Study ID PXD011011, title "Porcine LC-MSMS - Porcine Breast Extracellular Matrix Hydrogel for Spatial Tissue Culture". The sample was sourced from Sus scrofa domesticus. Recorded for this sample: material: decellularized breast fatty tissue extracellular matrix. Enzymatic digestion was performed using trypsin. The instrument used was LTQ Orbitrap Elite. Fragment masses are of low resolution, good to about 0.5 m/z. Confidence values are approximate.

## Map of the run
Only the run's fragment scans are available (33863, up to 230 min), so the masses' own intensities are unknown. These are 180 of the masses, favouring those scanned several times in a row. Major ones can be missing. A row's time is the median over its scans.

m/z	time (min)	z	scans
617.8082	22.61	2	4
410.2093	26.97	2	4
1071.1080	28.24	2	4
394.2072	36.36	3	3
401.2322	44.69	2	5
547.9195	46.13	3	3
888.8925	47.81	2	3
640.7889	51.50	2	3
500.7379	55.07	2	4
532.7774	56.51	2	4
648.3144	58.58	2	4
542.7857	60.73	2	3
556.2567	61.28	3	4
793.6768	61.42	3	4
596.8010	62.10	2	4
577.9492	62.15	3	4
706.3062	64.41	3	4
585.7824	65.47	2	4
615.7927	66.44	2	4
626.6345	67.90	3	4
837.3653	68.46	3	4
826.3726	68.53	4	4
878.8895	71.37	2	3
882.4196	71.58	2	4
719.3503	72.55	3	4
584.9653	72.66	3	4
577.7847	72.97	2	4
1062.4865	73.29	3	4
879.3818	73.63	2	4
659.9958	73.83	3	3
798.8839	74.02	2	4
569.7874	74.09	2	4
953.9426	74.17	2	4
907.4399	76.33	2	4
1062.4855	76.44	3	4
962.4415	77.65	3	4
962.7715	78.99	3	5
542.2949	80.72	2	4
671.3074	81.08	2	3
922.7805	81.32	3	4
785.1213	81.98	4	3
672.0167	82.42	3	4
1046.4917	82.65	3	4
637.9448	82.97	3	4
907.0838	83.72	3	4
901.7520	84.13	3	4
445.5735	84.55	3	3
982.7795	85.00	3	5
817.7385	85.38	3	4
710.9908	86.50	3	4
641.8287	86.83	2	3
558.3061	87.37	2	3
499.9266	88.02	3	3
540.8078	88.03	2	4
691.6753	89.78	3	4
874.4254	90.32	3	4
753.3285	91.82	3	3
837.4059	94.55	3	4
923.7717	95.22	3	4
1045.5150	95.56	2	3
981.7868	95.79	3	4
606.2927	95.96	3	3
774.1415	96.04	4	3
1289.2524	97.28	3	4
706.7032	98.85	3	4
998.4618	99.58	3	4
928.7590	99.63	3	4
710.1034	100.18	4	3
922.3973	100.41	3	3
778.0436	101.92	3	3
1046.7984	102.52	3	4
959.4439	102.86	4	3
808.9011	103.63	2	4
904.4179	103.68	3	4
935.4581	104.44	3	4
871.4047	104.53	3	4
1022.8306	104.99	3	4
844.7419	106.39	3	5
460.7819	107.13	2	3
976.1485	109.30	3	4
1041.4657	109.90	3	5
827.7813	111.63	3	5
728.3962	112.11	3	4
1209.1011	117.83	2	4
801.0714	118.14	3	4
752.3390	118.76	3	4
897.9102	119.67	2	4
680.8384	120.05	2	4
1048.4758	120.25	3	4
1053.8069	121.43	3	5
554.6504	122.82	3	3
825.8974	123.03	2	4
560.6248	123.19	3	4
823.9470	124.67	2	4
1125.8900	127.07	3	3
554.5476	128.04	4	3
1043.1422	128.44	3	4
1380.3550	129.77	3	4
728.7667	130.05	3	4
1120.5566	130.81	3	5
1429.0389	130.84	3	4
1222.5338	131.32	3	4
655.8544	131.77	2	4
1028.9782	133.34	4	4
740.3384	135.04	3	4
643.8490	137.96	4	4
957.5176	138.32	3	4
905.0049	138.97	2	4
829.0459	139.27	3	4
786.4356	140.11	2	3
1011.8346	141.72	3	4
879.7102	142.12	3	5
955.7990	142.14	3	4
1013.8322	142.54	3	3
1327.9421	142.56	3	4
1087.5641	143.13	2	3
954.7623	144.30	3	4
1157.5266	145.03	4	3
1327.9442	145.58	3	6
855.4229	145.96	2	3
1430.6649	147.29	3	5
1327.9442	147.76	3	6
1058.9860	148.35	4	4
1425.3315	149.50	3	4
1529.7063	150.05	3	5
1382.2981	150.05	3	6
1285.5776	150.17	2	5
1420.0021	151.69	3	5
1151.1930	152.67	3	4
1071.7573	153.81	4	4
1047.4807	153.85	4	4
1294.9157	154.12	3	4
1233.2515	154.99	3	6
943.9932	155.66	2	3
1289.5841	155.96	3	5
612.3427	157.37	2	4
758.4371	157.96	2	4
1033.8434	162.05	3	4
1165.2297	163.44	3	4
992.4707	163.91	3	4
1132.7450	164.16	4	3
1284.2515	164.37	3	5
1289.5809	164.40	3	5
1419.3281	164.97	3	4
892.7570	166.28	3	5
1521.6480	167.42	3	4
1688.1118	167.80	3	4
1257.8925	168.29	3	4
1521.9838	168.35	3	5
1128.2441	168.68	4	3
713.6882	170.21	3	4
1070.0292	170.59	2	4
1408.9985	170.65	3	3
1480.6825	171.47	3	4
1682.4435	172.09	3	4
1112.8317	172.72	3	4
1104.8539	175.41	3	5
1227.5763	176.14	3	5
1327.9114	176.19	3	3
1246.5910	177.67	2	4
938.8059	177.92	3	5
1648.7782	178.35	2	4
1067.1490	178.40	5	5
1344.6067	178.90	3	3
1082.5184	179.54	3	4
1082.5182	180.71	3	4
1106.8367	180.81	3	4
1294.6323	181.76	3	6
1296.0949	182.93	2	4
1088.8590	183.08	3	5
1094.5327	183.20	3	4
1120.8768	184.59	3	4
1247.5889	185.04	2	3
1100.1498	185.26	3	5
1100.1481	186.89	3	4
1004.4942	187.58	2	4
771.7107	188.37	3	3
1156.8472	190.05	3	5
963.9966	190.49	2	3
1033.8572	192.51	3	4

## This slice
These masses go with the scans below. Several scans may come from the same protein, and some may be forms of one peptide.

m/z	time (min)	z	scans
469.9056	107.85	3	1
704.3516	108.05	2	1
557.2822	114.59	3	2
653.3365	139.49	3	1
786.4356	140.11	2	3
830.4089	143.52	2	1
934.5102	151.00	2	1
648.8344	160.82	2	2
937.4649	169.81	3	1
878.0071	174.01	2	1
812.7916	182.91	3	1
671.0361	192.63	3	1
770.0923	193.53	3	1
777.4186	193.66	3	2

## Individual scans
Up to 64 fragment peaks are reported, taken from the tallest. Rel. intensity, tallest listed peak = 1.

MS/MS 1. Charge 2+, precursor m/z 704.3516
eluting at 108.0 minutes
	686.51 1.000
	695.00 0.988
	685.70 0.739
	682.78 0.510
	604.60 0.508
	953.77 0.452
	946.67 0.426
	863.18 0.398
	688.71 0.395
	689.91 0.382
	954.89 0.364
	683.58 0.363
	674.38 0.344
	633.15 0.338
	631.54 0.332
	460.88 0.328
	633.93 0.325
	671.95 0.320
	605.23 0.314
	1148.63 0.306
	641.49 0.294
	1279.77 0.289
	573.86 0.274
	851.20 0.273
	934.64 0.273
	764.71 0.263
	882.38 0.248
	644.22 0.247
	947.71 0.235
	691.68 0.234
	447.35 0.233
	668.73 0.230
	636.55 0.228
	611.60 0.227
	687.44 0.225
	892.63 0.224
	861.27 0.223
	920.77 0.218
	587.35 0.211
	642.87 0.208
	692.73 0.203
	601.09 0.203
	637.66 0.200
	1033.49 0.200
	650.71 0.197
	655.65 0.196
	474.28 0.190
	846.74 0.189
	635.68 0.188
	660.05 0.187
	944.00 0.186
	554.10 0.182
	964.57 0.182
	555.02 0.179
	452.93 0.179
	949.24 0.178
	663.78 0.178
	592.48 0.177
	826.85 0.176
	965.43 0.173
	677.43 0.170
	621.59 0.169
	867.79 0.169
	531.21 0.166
Peak assignments:
* 764.71 = y6
* 934.64 = y8 +AV
* 1279.77 = y11 +DDD
* 474.28 = b4
* 644.22 = b6 +AV
* 460.88 = b8++ +FE
* 1033.49 = b9 +I
* 1148.63 = b10 +D
* 631.54 = b11++ or y11-H2O++
Peptide matches:
1) KDDDAVFEIDIK (confidence 95%)

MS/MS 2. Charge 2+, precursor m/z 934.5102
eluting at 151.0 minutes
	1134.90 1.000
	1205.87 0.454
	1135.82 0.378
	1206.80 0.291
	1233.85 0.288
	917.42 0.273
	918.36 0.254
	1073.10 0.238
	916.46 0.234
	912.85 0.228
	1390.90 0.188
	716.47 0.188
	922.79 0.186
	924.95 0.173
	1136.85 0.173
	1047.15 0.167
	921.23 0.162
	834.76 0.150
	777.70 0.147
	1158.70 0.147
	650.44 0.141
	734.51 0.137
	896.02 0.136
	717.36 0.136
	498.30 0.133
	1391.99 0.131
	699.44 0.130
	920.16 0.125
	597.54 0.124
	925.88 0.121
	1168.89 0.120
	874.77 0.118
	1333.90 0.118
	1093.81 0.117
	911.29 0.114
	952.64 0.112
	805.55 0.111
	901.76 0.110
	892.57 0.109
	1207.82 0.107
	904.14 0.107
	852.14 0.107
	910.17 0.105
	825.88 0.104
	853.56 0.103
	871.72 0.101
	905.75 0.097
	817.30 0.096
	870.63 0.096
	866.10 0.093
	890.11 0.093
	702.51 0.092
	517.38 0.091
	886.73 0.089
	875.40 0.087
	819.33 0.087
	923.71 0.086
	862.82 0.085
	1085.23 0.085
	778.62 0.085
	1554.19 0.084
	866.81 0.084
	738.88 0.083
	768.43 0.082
Peak assignments:
* 498.30 = y4
* 597.54 = y5 +V
* 1134.90 = y10
* 1205.87 = y11 +A
* 1333.90 = y12 +Q
* 1390.90 = y13 +G
* 777.70 = y14++ +Y
* 834.76 = y15++ +N
* 734.51 = b7
* 1158.70 = b11
* 517.38 = b5-H2O
* 716.47 = b7-H2O
* 1135.82 = y10 13C
* 1206.80 = y11 13C
* 1391.99 = y13 13C
Peptide matches:
1) SINYGQAPLTLLVSYTK (confidence 99%)

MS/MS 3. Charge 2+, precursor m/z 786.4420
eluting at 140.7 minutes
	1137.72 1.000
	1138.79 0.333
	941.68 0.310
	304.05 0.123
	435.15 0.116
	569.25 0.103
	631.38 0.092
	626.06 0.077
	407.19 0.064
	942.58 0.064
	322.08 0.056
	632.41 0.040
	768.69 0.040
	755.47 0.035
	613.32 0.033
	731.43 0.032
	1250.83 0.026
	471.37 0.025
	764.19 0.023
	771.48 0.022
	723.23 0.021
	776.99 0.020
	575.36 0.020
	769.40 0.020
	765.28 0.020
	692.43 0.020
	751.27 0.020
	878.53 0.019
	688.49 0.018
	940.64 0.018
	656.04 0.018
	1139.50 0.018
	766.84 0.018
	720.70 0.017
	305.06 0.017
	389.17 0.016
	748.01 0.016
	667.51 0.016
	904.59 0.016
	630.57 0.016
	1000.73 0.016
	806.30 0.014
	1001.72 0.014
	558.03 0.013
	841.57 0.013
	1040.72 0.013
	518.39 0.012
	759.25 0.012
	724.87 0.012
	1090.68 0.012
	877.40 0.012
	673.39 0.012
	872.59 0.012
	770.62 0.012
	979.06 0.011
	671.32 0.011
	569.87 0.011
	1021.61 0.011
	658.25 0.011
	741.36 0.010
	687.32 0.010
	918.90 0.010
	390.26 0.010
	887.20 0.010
Peak assignments:
* 632.41 = y5
* 731.43 = y6 +V
* 941.68 = y8 +PI
* 471.37 = y8++
* 1137.72 = y10 +PV
* 569.25 = y10++
* 1250.83 = y11 +I
* 626.06 = y11++
* 322.08 = b3 +GTY
* 435.15 = b4 +I
* 631.38 = b6 +PV
* 304.05 = b3-H2O
* 613.32 = b6-H2O
* 407.19 = a4
* 942.58 = y8 13C
* 1138.79 = y10 13C
Peptide matches:
1) GTYIPVPIVSELQR (confidence 90%)

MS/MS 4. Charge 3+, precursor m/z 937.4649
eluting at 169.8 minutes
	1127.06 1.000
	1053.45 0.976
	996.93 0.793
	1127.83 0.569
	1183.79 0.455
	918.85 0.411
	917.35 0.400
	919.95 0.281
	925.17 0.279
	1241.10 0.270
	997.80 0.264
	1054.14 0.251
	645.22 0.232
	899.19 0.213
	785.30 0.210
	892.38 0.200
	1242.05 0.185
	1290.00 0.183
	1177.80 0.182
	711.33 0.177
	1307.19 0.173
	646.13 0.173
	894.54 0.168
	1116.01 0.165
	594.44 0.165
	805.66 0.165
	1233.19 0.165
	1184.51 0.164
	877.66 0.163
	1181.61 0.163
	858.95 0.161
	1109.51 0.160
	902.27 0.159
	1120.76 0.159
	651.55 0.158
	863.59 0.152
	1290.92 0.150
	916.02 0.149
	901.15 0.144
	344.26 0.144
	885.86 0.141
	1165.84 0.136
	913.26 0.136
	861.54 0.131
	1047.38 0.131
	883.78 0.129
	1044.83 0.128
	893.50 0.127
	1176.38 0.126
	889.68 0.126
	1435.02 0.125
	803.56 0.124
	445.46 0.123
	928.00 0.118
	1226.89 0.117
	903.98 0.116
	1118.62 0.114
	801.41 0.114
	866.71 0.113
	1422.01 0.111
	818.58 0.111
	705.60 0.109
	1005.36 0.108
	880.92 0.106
Peak assignments:
* 645.22 = y12++
* 711.33 = y13++ +M
* 996.93 = y17++
* 1053.45 = y18++ +I
* 1127.06 = y19++ +F
* 1241.10 = y21++ +DI
* 818.58 = b7
Peptide matches:
1) TPMDIFIC[Carbamidomethyl]TYFMPAAPRPELPDVK at M+1 (confidence 75%)
2) something unlisted (confidence 25%)

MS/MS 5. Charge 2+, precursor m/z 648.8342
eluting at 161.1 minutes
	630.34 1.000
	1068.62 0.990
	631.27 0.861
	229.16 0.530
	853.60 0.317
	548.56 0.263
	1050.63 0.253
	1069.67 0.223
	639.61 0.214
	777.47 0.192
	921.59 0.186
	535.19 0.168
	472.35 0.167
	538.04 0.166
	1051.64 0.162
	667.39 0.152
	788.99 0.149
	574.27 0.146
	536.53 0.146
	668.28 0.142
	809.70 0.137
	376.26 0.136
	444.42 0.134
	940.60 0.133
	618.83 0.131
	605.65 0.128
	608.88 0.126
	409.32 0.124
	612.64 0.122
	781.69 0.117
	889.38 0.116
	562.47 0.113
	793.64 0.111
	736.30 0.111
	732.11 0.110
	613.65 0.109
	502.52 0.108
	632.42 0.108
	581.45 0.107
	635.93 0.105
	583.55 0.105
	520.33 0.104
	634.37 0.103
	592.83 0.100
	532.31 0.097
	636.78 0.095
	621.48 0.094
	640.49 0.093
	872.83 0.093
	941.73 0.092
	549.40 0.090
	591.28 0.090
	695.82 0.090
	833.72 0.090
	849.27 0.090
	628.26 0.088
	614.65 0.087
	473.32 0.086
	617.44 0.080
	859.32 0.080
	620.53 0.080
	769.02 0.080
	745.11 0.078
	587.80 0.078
Peak assignments:
* 229.16 = y2 +PL
* 444.42 = y4 +SQ
* 630.34 = y5 +W
* 777.47 = y6 +F
* 921.59 = y8 +GS
* 376.26 = b3 +VYI
* 520.33 = b5 +GS
* 667.39 = b6 +F
* 853.60 = b7 +W
* 940.60 = b8 +S
* 1068.62 = b9 +Q
* 1050.63 = b9-H2O
* 941.73 = b8 13C
* 1051.64 = b9-H2O 13C
* 1069.67 = b9 13C
Peptide matches:
1) VYIGSFWSQPL (confidence 99%)

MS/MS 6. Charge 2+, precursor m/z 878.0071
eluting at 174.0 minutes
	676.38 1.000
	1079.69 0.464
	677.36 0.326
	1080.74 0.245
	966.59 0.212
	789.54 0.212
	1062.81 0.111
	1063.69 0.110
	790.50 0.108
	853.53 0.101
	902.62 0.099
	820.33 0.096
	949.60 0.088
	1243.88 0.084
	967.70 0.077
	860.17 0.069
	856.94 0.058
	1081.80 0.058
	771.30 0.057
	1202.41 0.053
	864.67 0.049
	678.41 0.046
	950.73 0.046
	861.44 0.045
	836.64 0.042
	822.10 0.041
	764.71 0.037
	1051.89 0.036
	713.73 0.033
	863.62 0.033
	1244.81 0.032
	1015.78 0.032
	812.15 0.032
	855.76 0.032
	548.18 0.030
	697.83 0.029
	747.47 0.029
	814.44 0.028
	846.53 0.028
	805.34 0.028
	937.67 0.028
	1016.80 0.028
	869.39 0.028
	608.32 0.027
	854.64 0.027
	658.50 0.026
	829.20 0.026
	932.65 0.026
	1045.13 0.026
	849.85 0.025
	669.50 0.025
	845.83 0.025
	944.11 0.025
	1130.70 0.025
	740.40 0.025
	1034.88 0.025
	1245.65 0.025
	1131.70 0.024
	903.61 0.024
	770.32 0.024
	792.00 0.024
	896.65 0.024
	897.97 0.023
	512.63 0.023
Peak assignments:
* 676.38 = y6
* 789.54 = y7 +I
* 902.62 = y8 +I
* 1130.70 = y10 +DL
* 1243.88 = y11 +L
* 740.40 = b7
* 853.53 = b8 +L
* 966.59 = b9 +I
* 1079.69 = b10 +I
* 658.50 = y6-H2O
* 608.32 = b6-NH3
* 949.60 = b9-NH3
* 1062.81 = b10-NH3
* 677.36 = y6 13C
* 790.50 = y7 13C
* 854.64 = b8 13C
* 903.61 = y8 13C
* 950.73 = b9-NH3 13C
* 967.70 = b9 13C
* 1080.74 = b10 13C
* 1244.81 = y11 13C
Peptide matches:
1) ANINVLDLIIPPSFTK (confidence 90%)

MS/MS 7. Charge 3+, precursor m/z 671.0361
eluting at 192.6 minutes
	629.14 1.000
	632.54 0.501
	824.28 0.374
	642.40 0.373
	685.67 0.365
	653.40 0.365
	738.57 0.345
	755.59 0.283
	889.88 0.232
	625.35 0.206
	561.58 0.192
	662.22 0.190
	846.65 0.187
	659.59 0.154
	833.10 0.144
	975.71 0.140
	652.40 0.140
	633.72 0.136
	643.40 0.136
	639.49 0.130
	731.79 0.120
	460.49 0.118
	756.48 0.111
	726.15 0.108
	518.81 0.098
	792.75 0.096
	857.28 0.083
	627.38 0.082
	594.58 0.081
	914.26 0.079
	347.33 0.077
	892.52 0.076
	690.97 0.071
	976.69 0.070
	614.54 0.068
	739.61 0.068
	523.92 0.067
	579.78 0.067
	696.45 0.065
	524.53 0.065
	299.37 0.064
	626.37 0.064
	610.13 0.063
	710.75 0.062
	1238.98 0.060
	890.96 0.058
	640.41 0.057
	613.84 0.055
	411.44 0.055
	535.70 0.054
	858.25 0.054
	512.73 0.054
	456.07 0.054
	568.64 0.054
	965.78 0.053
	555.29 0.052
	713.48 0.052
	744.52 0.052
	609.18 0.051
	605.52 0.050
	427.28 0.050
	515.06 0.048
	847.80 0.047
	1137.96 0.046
Peak assignments:
* 347.33 = y3 +LSK
* 460.49 = y4 +I
* 561.58 = y5 +T
* 632.54 = y6 +A
* 731.79 = y7 +V
* 846.65 = y8 +D
* 975.71 = y9 +E
* 523.92 = y10++ +A
* 629.14 = y12++ +PL
* 685.67 = y13++ +L
* 792.75 = y15++ +DV
* 857.28 = y16++ +E
* 299.37 = b3 +ANL
* 642.40 = b6 +EDV
* 755.59 = b7 +L
* 965.78 = b9 +PL
* 518.81 = b10++ +A
* 833.10 = b16++
* 889.88 = b17++ +L
* 625.35 = b6-NH3
* 738.57 = b7-NH3
* 824.28 = b16-H2O++
* 726.15 = b14++ or y14-H2O++
* 626.37 = b6-NH3 13C
* 633.72 = y6 13C
* 643.40 = b6 13C
* 739.61 = b7-NH3 13C
* 756.48 = b7 13C
* 847.80 = y8 13C
* 976.69 = y9 13C
Peptide matches:
1) ANLEDVLPLAEDVATILSK (confidence 99%)

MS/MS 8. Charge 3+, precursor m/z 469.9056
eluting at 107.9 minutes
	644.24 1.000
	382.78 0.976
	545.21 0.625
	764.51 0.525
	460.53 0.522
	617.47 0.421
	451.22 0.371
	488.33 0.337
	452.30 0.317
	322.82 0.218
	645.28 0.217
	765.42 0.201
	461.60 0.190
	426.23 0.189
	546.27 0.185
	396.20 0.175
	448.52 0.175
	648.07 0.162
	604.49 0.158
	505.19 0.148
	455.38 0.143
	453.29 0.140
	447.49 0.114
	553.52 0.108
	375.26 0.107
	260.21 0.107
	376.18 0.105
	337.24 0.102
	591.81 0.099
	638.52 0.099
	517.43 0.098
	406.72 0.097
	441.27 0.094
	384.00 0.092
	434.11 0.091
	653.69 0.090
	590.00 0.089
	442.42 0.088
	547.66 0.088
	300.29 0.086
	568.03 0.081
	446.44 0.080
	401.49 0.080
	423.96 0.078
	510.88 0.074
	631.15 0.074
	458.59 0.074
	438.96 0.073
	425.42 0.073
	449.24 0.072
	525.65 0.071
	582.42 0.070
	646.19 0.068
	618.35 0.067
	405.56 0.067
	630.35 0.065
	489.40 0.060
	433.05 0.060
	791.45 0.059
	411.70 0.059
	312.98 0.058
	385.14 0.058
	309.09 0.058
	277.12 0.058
Same neutral mass as scan 1, in a different charge state and at about the same time. The peaks in common include that scan's b6, b8++ and y6.
Peak assignments:
* 260.21 = y2 +IK
* 375.26 = y3 +D
* 488.33 = y4 +I
* 617.47 = y5 +E
* 764.51 = y6 +F
* 382.78 = y6++
* 545.21 = b5
* 644.24 = b6 +V
* 322.82 = b6++
* 791.45 = b7 +F
* 396.20 = b7++
* 460.53 = b8++ +E
* 517.43 = b9++ +I
* 489.40 = y4 13C
* 546.27 = b5 13C
* 618.35 = y5 13C
* 645.28 = b6 13C
* 765.42 = y6 13C
Peptide matches:
1) KDDDAVFEIDIK (confidence 99%)

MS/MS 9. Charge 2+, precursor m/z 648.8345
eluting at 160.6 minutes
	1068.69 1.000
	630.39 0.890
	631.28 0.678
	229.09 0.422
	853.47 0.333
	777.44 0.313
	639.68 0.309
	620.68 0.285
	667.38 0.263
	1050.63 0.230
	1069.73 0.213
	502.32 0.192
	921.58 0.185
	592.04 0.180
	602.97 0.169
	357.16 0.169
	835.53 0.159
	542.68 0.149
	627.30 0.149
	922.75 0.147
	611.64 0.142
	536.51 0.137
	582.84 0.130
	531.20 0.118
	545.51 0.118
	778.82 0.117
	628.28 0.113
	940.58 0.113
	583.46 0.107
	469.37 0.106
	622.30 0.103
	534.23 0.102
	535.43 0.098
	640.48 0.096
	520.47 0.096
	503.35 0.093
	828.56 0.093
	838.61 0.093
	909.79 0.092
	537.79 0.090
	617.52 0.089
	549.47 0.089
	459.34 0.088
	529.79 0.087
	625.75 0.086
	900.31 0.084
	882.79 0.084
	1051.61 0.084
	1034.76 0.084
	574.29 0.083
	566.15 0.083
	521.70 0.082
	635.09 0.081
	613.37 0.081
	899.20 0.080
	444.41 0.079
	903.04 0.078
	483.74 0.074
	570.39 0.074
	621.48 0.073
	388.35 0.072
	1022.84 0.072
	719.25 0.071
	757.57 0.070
Same precursor as scan 5. Recurring here: that scan's b7, b8, b9, y2, y4, y5, y6 and y8.
Peak assignments:
* 229.09 = y2 +PL
* 357.16 = y3 +Q
* 444.41 = y4 +S
* 630.39 = y5 +W
* 777.44 = y6 +F
* 921.58 = y8 +GS
* 1034.76 = y9 +I
* 520.47 = b5
* 667.38 = b6 +F
* 853.47 = b7 +W
* 940.58 = b8 +S
* 1068.69 = b9 +Q
* 613.37 = y5-NH3
* 502.32 = b5-H2O
* 835.53 = b7-H2O
* 1050.63 = b9-H2O
* 639.68 = precursor-H2O++
* 1051.61 = b9-H2O 13C
* 1069.73 = b9 13C
Peptide matches:
1) VYIGSFWSQPL (confidence 99%)

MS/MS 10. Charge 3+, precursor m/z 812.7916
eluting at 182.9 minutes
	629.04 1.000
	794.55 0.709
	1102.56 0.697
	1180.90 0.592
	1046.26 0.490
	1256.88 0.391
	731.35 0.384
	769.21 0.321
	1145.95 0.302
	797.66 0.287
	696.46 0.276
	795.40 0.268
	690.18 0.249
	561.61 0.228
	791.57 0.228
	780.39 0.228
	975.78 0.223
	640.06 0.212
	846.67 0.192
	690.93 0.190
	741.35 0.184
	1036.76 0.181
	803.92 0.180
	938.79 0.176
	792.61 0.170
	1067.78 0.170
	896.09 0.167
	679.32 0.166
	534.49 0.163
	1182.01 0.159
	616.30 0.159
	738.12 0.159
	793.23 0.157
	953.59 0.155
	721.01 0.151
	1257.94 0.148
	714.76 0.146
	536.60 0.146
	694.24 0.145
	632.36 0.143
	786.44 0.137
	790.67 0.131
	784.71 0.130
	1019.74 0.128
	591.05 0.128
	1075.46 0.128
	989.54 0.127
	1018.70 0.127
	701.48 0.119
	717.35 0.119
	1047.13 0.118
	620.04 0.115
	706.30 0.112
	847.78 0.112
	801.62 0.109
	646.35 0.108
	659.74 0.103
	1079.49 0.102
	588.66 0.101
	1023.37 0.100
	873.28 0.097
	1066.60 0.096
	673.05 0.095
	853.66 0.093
Relative to scan 7, the neutral mass is about 425.27 Da heavier. Recurring here: that scan's y5, y6, y8, y9 and y12++. Moved by the same mass, divided by the ion's charge: that scan's b6 to 1067.78 (b10 here), b7 to 1180.90 (b11 here), b17++ to 1102.56 (b21++ here).
Peak assignments:
* 561.61 = y5
* 632.36 = y6 +A
* 846.67 = y8 +DV
* 975.78 = y9 +E
* 1256.88 = y12 +PLA
* 629.04 = y12++
* 1067.78 = b10
* 534.49 = b10++
* 1180.90 = b11 +L
* 591.05 = b11++
* 938.79 = b18++
* 1102.56 = b21++ +TIL
* 1145.95 = b22++ +S
* 731.35 = y7 or b14++
* 853.66 = b8 or b16++
* 847.78 = y8 13C
* 1182.01 = b11 13C
* 1257.94 = y12 13C
Peptide matches:
1) KVPTANLEDVLPLAEDVATILSK (confidence 99%)

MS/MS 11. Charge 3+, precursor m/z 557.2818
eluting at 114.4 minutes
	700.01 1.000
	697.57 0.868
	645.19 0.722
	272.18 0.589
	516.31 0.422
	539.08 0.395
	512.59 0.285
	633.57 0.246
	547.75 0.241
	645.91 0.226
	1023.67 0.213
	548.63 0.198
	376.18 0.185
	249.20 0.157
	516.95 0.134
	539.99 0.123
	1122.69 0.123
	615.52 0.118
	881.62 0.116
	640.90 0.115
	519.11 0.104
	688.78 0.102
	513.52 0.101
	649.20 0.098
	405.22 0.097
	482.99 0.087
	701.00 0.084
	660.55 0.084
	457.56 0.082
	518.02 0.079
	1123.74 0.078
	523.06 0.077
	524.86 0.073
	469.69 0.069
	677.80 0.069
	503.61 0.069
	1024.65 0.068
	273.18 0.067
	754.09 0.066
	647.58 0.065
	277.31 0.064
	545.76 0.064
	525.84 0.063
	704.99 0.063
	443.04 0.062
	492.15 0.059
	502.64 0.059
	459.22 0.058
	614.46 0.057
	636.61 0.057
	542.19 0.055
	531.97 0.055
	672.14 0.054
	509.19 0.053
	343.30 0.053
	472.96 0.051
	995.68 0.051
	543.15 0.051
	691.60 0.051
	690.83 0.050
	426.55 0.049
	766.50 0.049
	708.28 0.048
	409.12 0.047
Peak assignments:
* 272.18 = y2 +PR
* 697.57 = y11++
* 754.09 = y12++ +I
* 277.31 = b2 +YI
* 405.22 = b3 +Q
* 1023.67 = b8
* 512.59 = b8++
* 700.01 = b11++ +PYD
* 615.52 = b5-H2O
* 249.20 = a2
* 1024.65 = b8 13C
Peptide matches:
1) YIQIDFSRPYDPR (confidence 98%)

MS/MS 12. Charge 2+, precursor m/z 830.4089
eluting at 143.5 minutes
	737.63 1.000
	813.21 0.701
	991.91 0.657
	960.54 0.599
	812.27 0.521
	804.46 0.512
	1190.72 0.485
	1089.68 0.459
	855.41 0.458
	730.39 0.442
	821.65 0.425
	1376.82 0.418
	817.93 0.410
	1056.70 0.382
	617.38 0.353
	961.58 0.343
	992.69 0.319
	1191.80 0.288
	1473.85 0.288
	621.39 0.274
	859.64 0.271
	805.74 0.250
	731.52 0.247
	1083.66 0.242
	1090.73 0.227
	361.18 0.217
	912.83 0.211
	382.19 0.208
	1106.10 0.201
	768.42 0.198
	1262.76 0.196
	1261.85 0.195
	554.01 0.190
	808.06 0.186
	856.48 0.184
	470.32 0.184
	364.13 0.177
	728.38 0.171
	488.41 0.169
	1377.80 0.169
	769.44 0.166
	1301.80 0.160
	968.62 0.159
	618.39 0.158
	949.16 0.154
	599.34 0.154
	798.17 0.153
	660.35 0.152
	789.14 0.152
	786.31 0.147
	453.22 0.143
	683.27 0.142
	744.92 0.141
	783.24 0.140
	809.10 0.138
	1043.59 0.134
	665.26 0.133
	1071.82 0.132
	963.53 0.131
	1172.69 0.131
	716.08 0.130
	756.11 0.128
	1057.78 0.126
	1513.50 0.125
Peak assignments:
* 488.41 = y4
* 617.38 = y5 +E
* 730.39 = y6 +L
* 859.64 = y7 +E
* 960.54 = y8 +T
* 1089.68 = y9 +E
* 1190.72 = y10 +T
* 1261.85 = y11 +A
* 1376.82 = y12 +D
* 1473.85 = y13 +P
* 737.63 = y13++
* 470.32 = b4
* 1043.59 = b9
* 1172.69 = b10 or y10-H2O
* 821.65 = precursor-H2O++
* 618.39 = y5 13C
* 731.52 = y6 13C
* 961.58 = y8 13C
* 1090.73 = y9 13C
* 1191.80 = y10 13C
* 1377.80 = y12 13C
Peptide matches:
1) WPDATETELEELVK (confidence 99%)

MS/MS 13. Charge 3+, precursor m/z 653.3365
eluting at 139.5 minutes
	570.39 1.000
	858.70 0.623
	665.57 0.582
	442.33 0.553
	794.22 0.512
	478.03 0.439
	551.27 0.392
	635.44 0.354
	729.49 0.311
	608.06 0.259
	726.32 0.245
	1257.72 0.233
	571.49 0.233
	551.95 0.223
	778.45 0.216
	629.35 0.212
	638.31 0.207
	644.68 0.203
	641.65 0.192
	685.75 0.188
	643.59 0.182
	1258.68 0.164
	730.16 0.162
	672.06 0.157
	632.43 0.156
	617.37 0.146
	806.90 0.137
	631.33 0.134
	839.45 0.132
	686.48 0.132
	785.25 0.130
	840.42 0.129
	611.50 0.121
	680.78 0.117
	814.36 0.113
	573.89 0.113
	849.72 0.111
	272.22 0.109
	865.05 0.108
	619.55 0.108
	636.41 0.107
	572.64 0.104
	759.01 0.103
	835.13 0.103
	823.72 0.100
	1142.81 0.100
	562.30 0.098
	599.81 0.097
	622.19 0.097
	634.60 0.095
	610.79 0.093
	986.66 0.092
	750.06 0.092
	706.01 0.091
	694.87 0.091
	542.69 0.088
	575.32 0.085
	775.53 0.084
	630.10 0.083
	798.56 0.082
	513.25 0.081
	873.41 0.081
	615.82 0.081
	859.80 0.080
Peak assignments:
* 272.22 = y2 +PR
* 442.33 = y4 +GL
* 570.39 = y5 +Q
* 798.56 = y7 +DI
* 478.03 = y8++ +R
* 551.27 = y9++ +F
* 608.06 = y10++ +L
* 665.57 = y11++ +D
* 729.49 = y12++ +Q
* 794.22 = y13++ +E
* 858.70 = y14++ +E
* 629.35 = b5
* 638.31 = b10++
* 694.87 = b11++ +I
* 759.01 = b12++ +Q
* 726.32 = b6-H2O
* 839.45 = b7-H2O
* 750.06 = b12-H2O++
* 778.45 = b13-H2O++
* 835.13 = b14-H2O++
* 571.49 = y5 13C
Peptide matches:
1) ELEEQDLFRDIQGLPR (confidence 99%)

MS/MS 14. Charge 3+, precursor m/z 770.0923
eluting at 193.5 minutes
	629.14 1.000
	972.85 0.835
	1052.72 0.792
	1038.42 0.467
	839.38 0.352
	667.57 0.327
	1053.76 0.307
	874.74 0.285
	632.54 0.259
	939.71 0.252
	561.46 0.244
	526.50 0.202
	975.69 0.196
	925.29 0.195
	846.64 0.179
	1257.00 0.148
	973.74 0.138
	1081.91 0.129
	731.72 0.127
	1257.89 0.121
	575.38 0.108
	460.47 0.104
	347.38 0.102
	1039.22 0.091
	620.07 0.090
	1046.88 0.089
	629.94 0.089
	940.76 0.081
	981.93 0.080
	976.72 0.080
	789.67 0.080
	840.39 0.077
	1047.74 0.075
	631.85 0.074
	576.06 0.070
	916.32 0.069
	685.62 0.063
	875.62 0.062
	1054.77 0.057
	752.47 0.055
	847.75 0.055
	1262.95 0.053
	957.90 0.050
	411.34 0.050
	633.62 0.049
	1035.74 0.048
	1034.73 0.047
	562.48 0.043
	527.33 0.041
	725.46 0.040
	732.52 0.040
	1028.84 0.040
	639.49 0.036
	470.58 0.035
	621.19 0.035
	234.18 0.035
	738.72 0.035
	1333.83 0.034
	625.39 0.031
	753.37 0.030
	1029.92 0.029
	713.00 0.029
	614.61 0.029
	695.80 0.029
Relative to scan 10, the neutral mass is about 128.10 Da lighter. Recurring here: that scan's y5, y6, y8, y9 and y12++. Shifted by that mass, divided by the ion's charge: scan 10's b10 to 939.71 (b9 here), b11 to 1052.72 (b10 here), b18++ to 874.74 (b17++ here), b21++ to 1038.42 (b20++ here), b22++ to 1081.91 (b21++ here).
Peak assignments:
* 234.18 = y2 +SK
* 347.38 = y3 +L
* 460.47 = y4 +I
* 561.46 = y5 +T
* 632.54 = y6 +A
* 731.72 = y7 +V
* 846.64 = y8 +D
* 975.69 = y9 +E
* 1046.88 = y10 +A
* 629.14 = y12++ +PL
* 685.62 = y13++ +L
* 725.46 = b7
* 939.71 = b9 +DV
* 1052.72 = b10 +L
* 575.38 = b11++ +P
* 1262.95 = b12 +L
* 1333.83 = b13 +A
* 667.57 = b13++
* 789.67 = b15++ +ED
* 839.38 = b16++ +V
* 874.74 = b17++ +A
* 925.29 = b18++ +T
* 981.93 = b19++ +I
* 1038.42 = b20++ +L
* 1081.91 = b21++ +S
* 614.61 = y6-H2O
* 620.07 = y12-H2O++
* 1034.73 = b10-H2O
* 1035.74 = b10-NH3
* 972.85 = b19-H2O++
* 562.48 = y5 13C
* 633.62 = y6 13C
* 847.75 = y8 13C
* 940.76 = b9 13C
* 976.72 = y9 13C
* 1053.76 = b10 13C
Peptide matches:
1) VPTANLEDVLPLAEDVATILSK (confidence 99%)

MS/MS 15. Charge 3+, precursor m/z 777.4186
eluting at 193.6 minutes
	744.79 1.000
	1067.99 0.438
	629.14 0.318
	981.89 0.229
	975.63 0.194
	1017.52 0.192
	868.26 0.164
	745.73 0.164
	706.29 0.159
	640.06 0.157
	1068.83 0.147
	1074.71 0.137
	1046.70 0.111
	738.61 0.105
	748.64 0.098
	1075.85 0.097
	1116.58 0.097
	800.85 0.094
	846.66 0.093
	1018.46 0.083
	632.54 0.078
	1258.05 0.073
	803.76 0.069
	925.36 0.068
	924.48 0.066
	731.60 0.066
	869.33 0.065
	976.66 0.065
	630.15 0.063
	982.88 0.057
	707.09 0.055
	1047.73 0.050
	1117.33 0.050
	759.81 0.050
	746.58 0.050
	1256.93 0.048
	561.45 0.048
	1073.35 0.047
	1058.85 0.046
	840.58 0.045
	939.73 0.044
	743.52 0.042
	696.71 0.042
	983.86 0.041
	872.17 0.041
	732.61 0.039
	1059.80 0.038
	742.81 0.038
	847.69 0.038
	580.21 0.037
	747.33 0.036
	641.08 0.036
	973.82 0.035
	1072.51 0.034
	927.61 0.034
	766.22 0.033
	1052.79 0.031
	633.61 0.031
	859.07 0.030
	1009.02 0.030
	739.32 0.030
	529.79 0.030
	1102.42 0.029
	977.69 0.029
Peak assignments: no assignments
Peptide matches: not identified

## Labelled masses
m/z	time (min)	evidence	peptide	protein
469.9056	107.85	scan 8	KDDDAVFEIDIK	Titin (A0A480SN35)
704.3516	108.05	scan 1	KDDDAVFEIDIK	Titin (A0A480SN35)
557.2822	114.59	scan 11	YIQIDFSRPYDPR	F13A1
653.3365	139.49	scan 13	ELEEQDLFRDIQGLPR	EHD2
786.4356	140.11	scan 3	GTYIPVPIVSELQR	F13A1
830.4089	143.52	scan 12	WPDATETELEELVK	Vitamin D-binding protein (A0A8D0T3D6)
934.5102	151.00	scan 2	SINYGQAPLTLLVSYTK	Vitamin D-binding protein (A0A8D0T3D6)
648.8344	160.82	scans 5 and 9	VYIGSFWSQPL	EHD2
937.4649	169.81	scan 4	TPMDIFIC[Carbamidomethyl]TYFMPAAPRPELPDVK at M+1 (uncertain)	Vitamin D-binding protein (A0A8D0T3D6), if the peptide is right
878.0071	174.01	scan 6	ANINVLDLIIPPSFTK	Titin (A0A480SN35)
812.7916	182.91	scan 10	KVPTANLEDVLPLAEDVATILSK	Vitamin D-binding protein (A0A8D0T3D6)
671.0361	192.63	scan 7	ANLEDVLPLAEDVATILSK	Vitamin D-binding protein (A0A8D0T3D6)
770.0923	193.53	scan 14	VPTANLEDVLPLAEDVATILSK	Vitamin D-binding protein (A0A8D0T3D6)
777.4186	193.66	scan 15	unlabelled	-

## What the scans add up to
- Scans 1, 6 and 8: 2 peptides of Titin (A0A480SN35). These scans cover residues 131-146 and 4136-4147 of its 28113 residues.
- Scans 2, 7, 10, 12 and 14: 5 peptides of Vitamin D-binding protein (GC, A0A8D0T3D6). These scans cover residues 176-192, 254-276 and 442-455 of its 485 residues. Scan 4 may belong here too.
- Scans 3 and 11: 2 peptides of Coagulation factor XIII A chain (F13A1, A0A8D0SF31). These scans cover residues 87-99 and 118-131 of its 774 residues.
- Scans 5, 9 and 13: 2 peptides of EH domain containing 2 (EHD2, A0A8D0QZ29). These scans cover residues 252-262 and 272-287 of its 543 residues.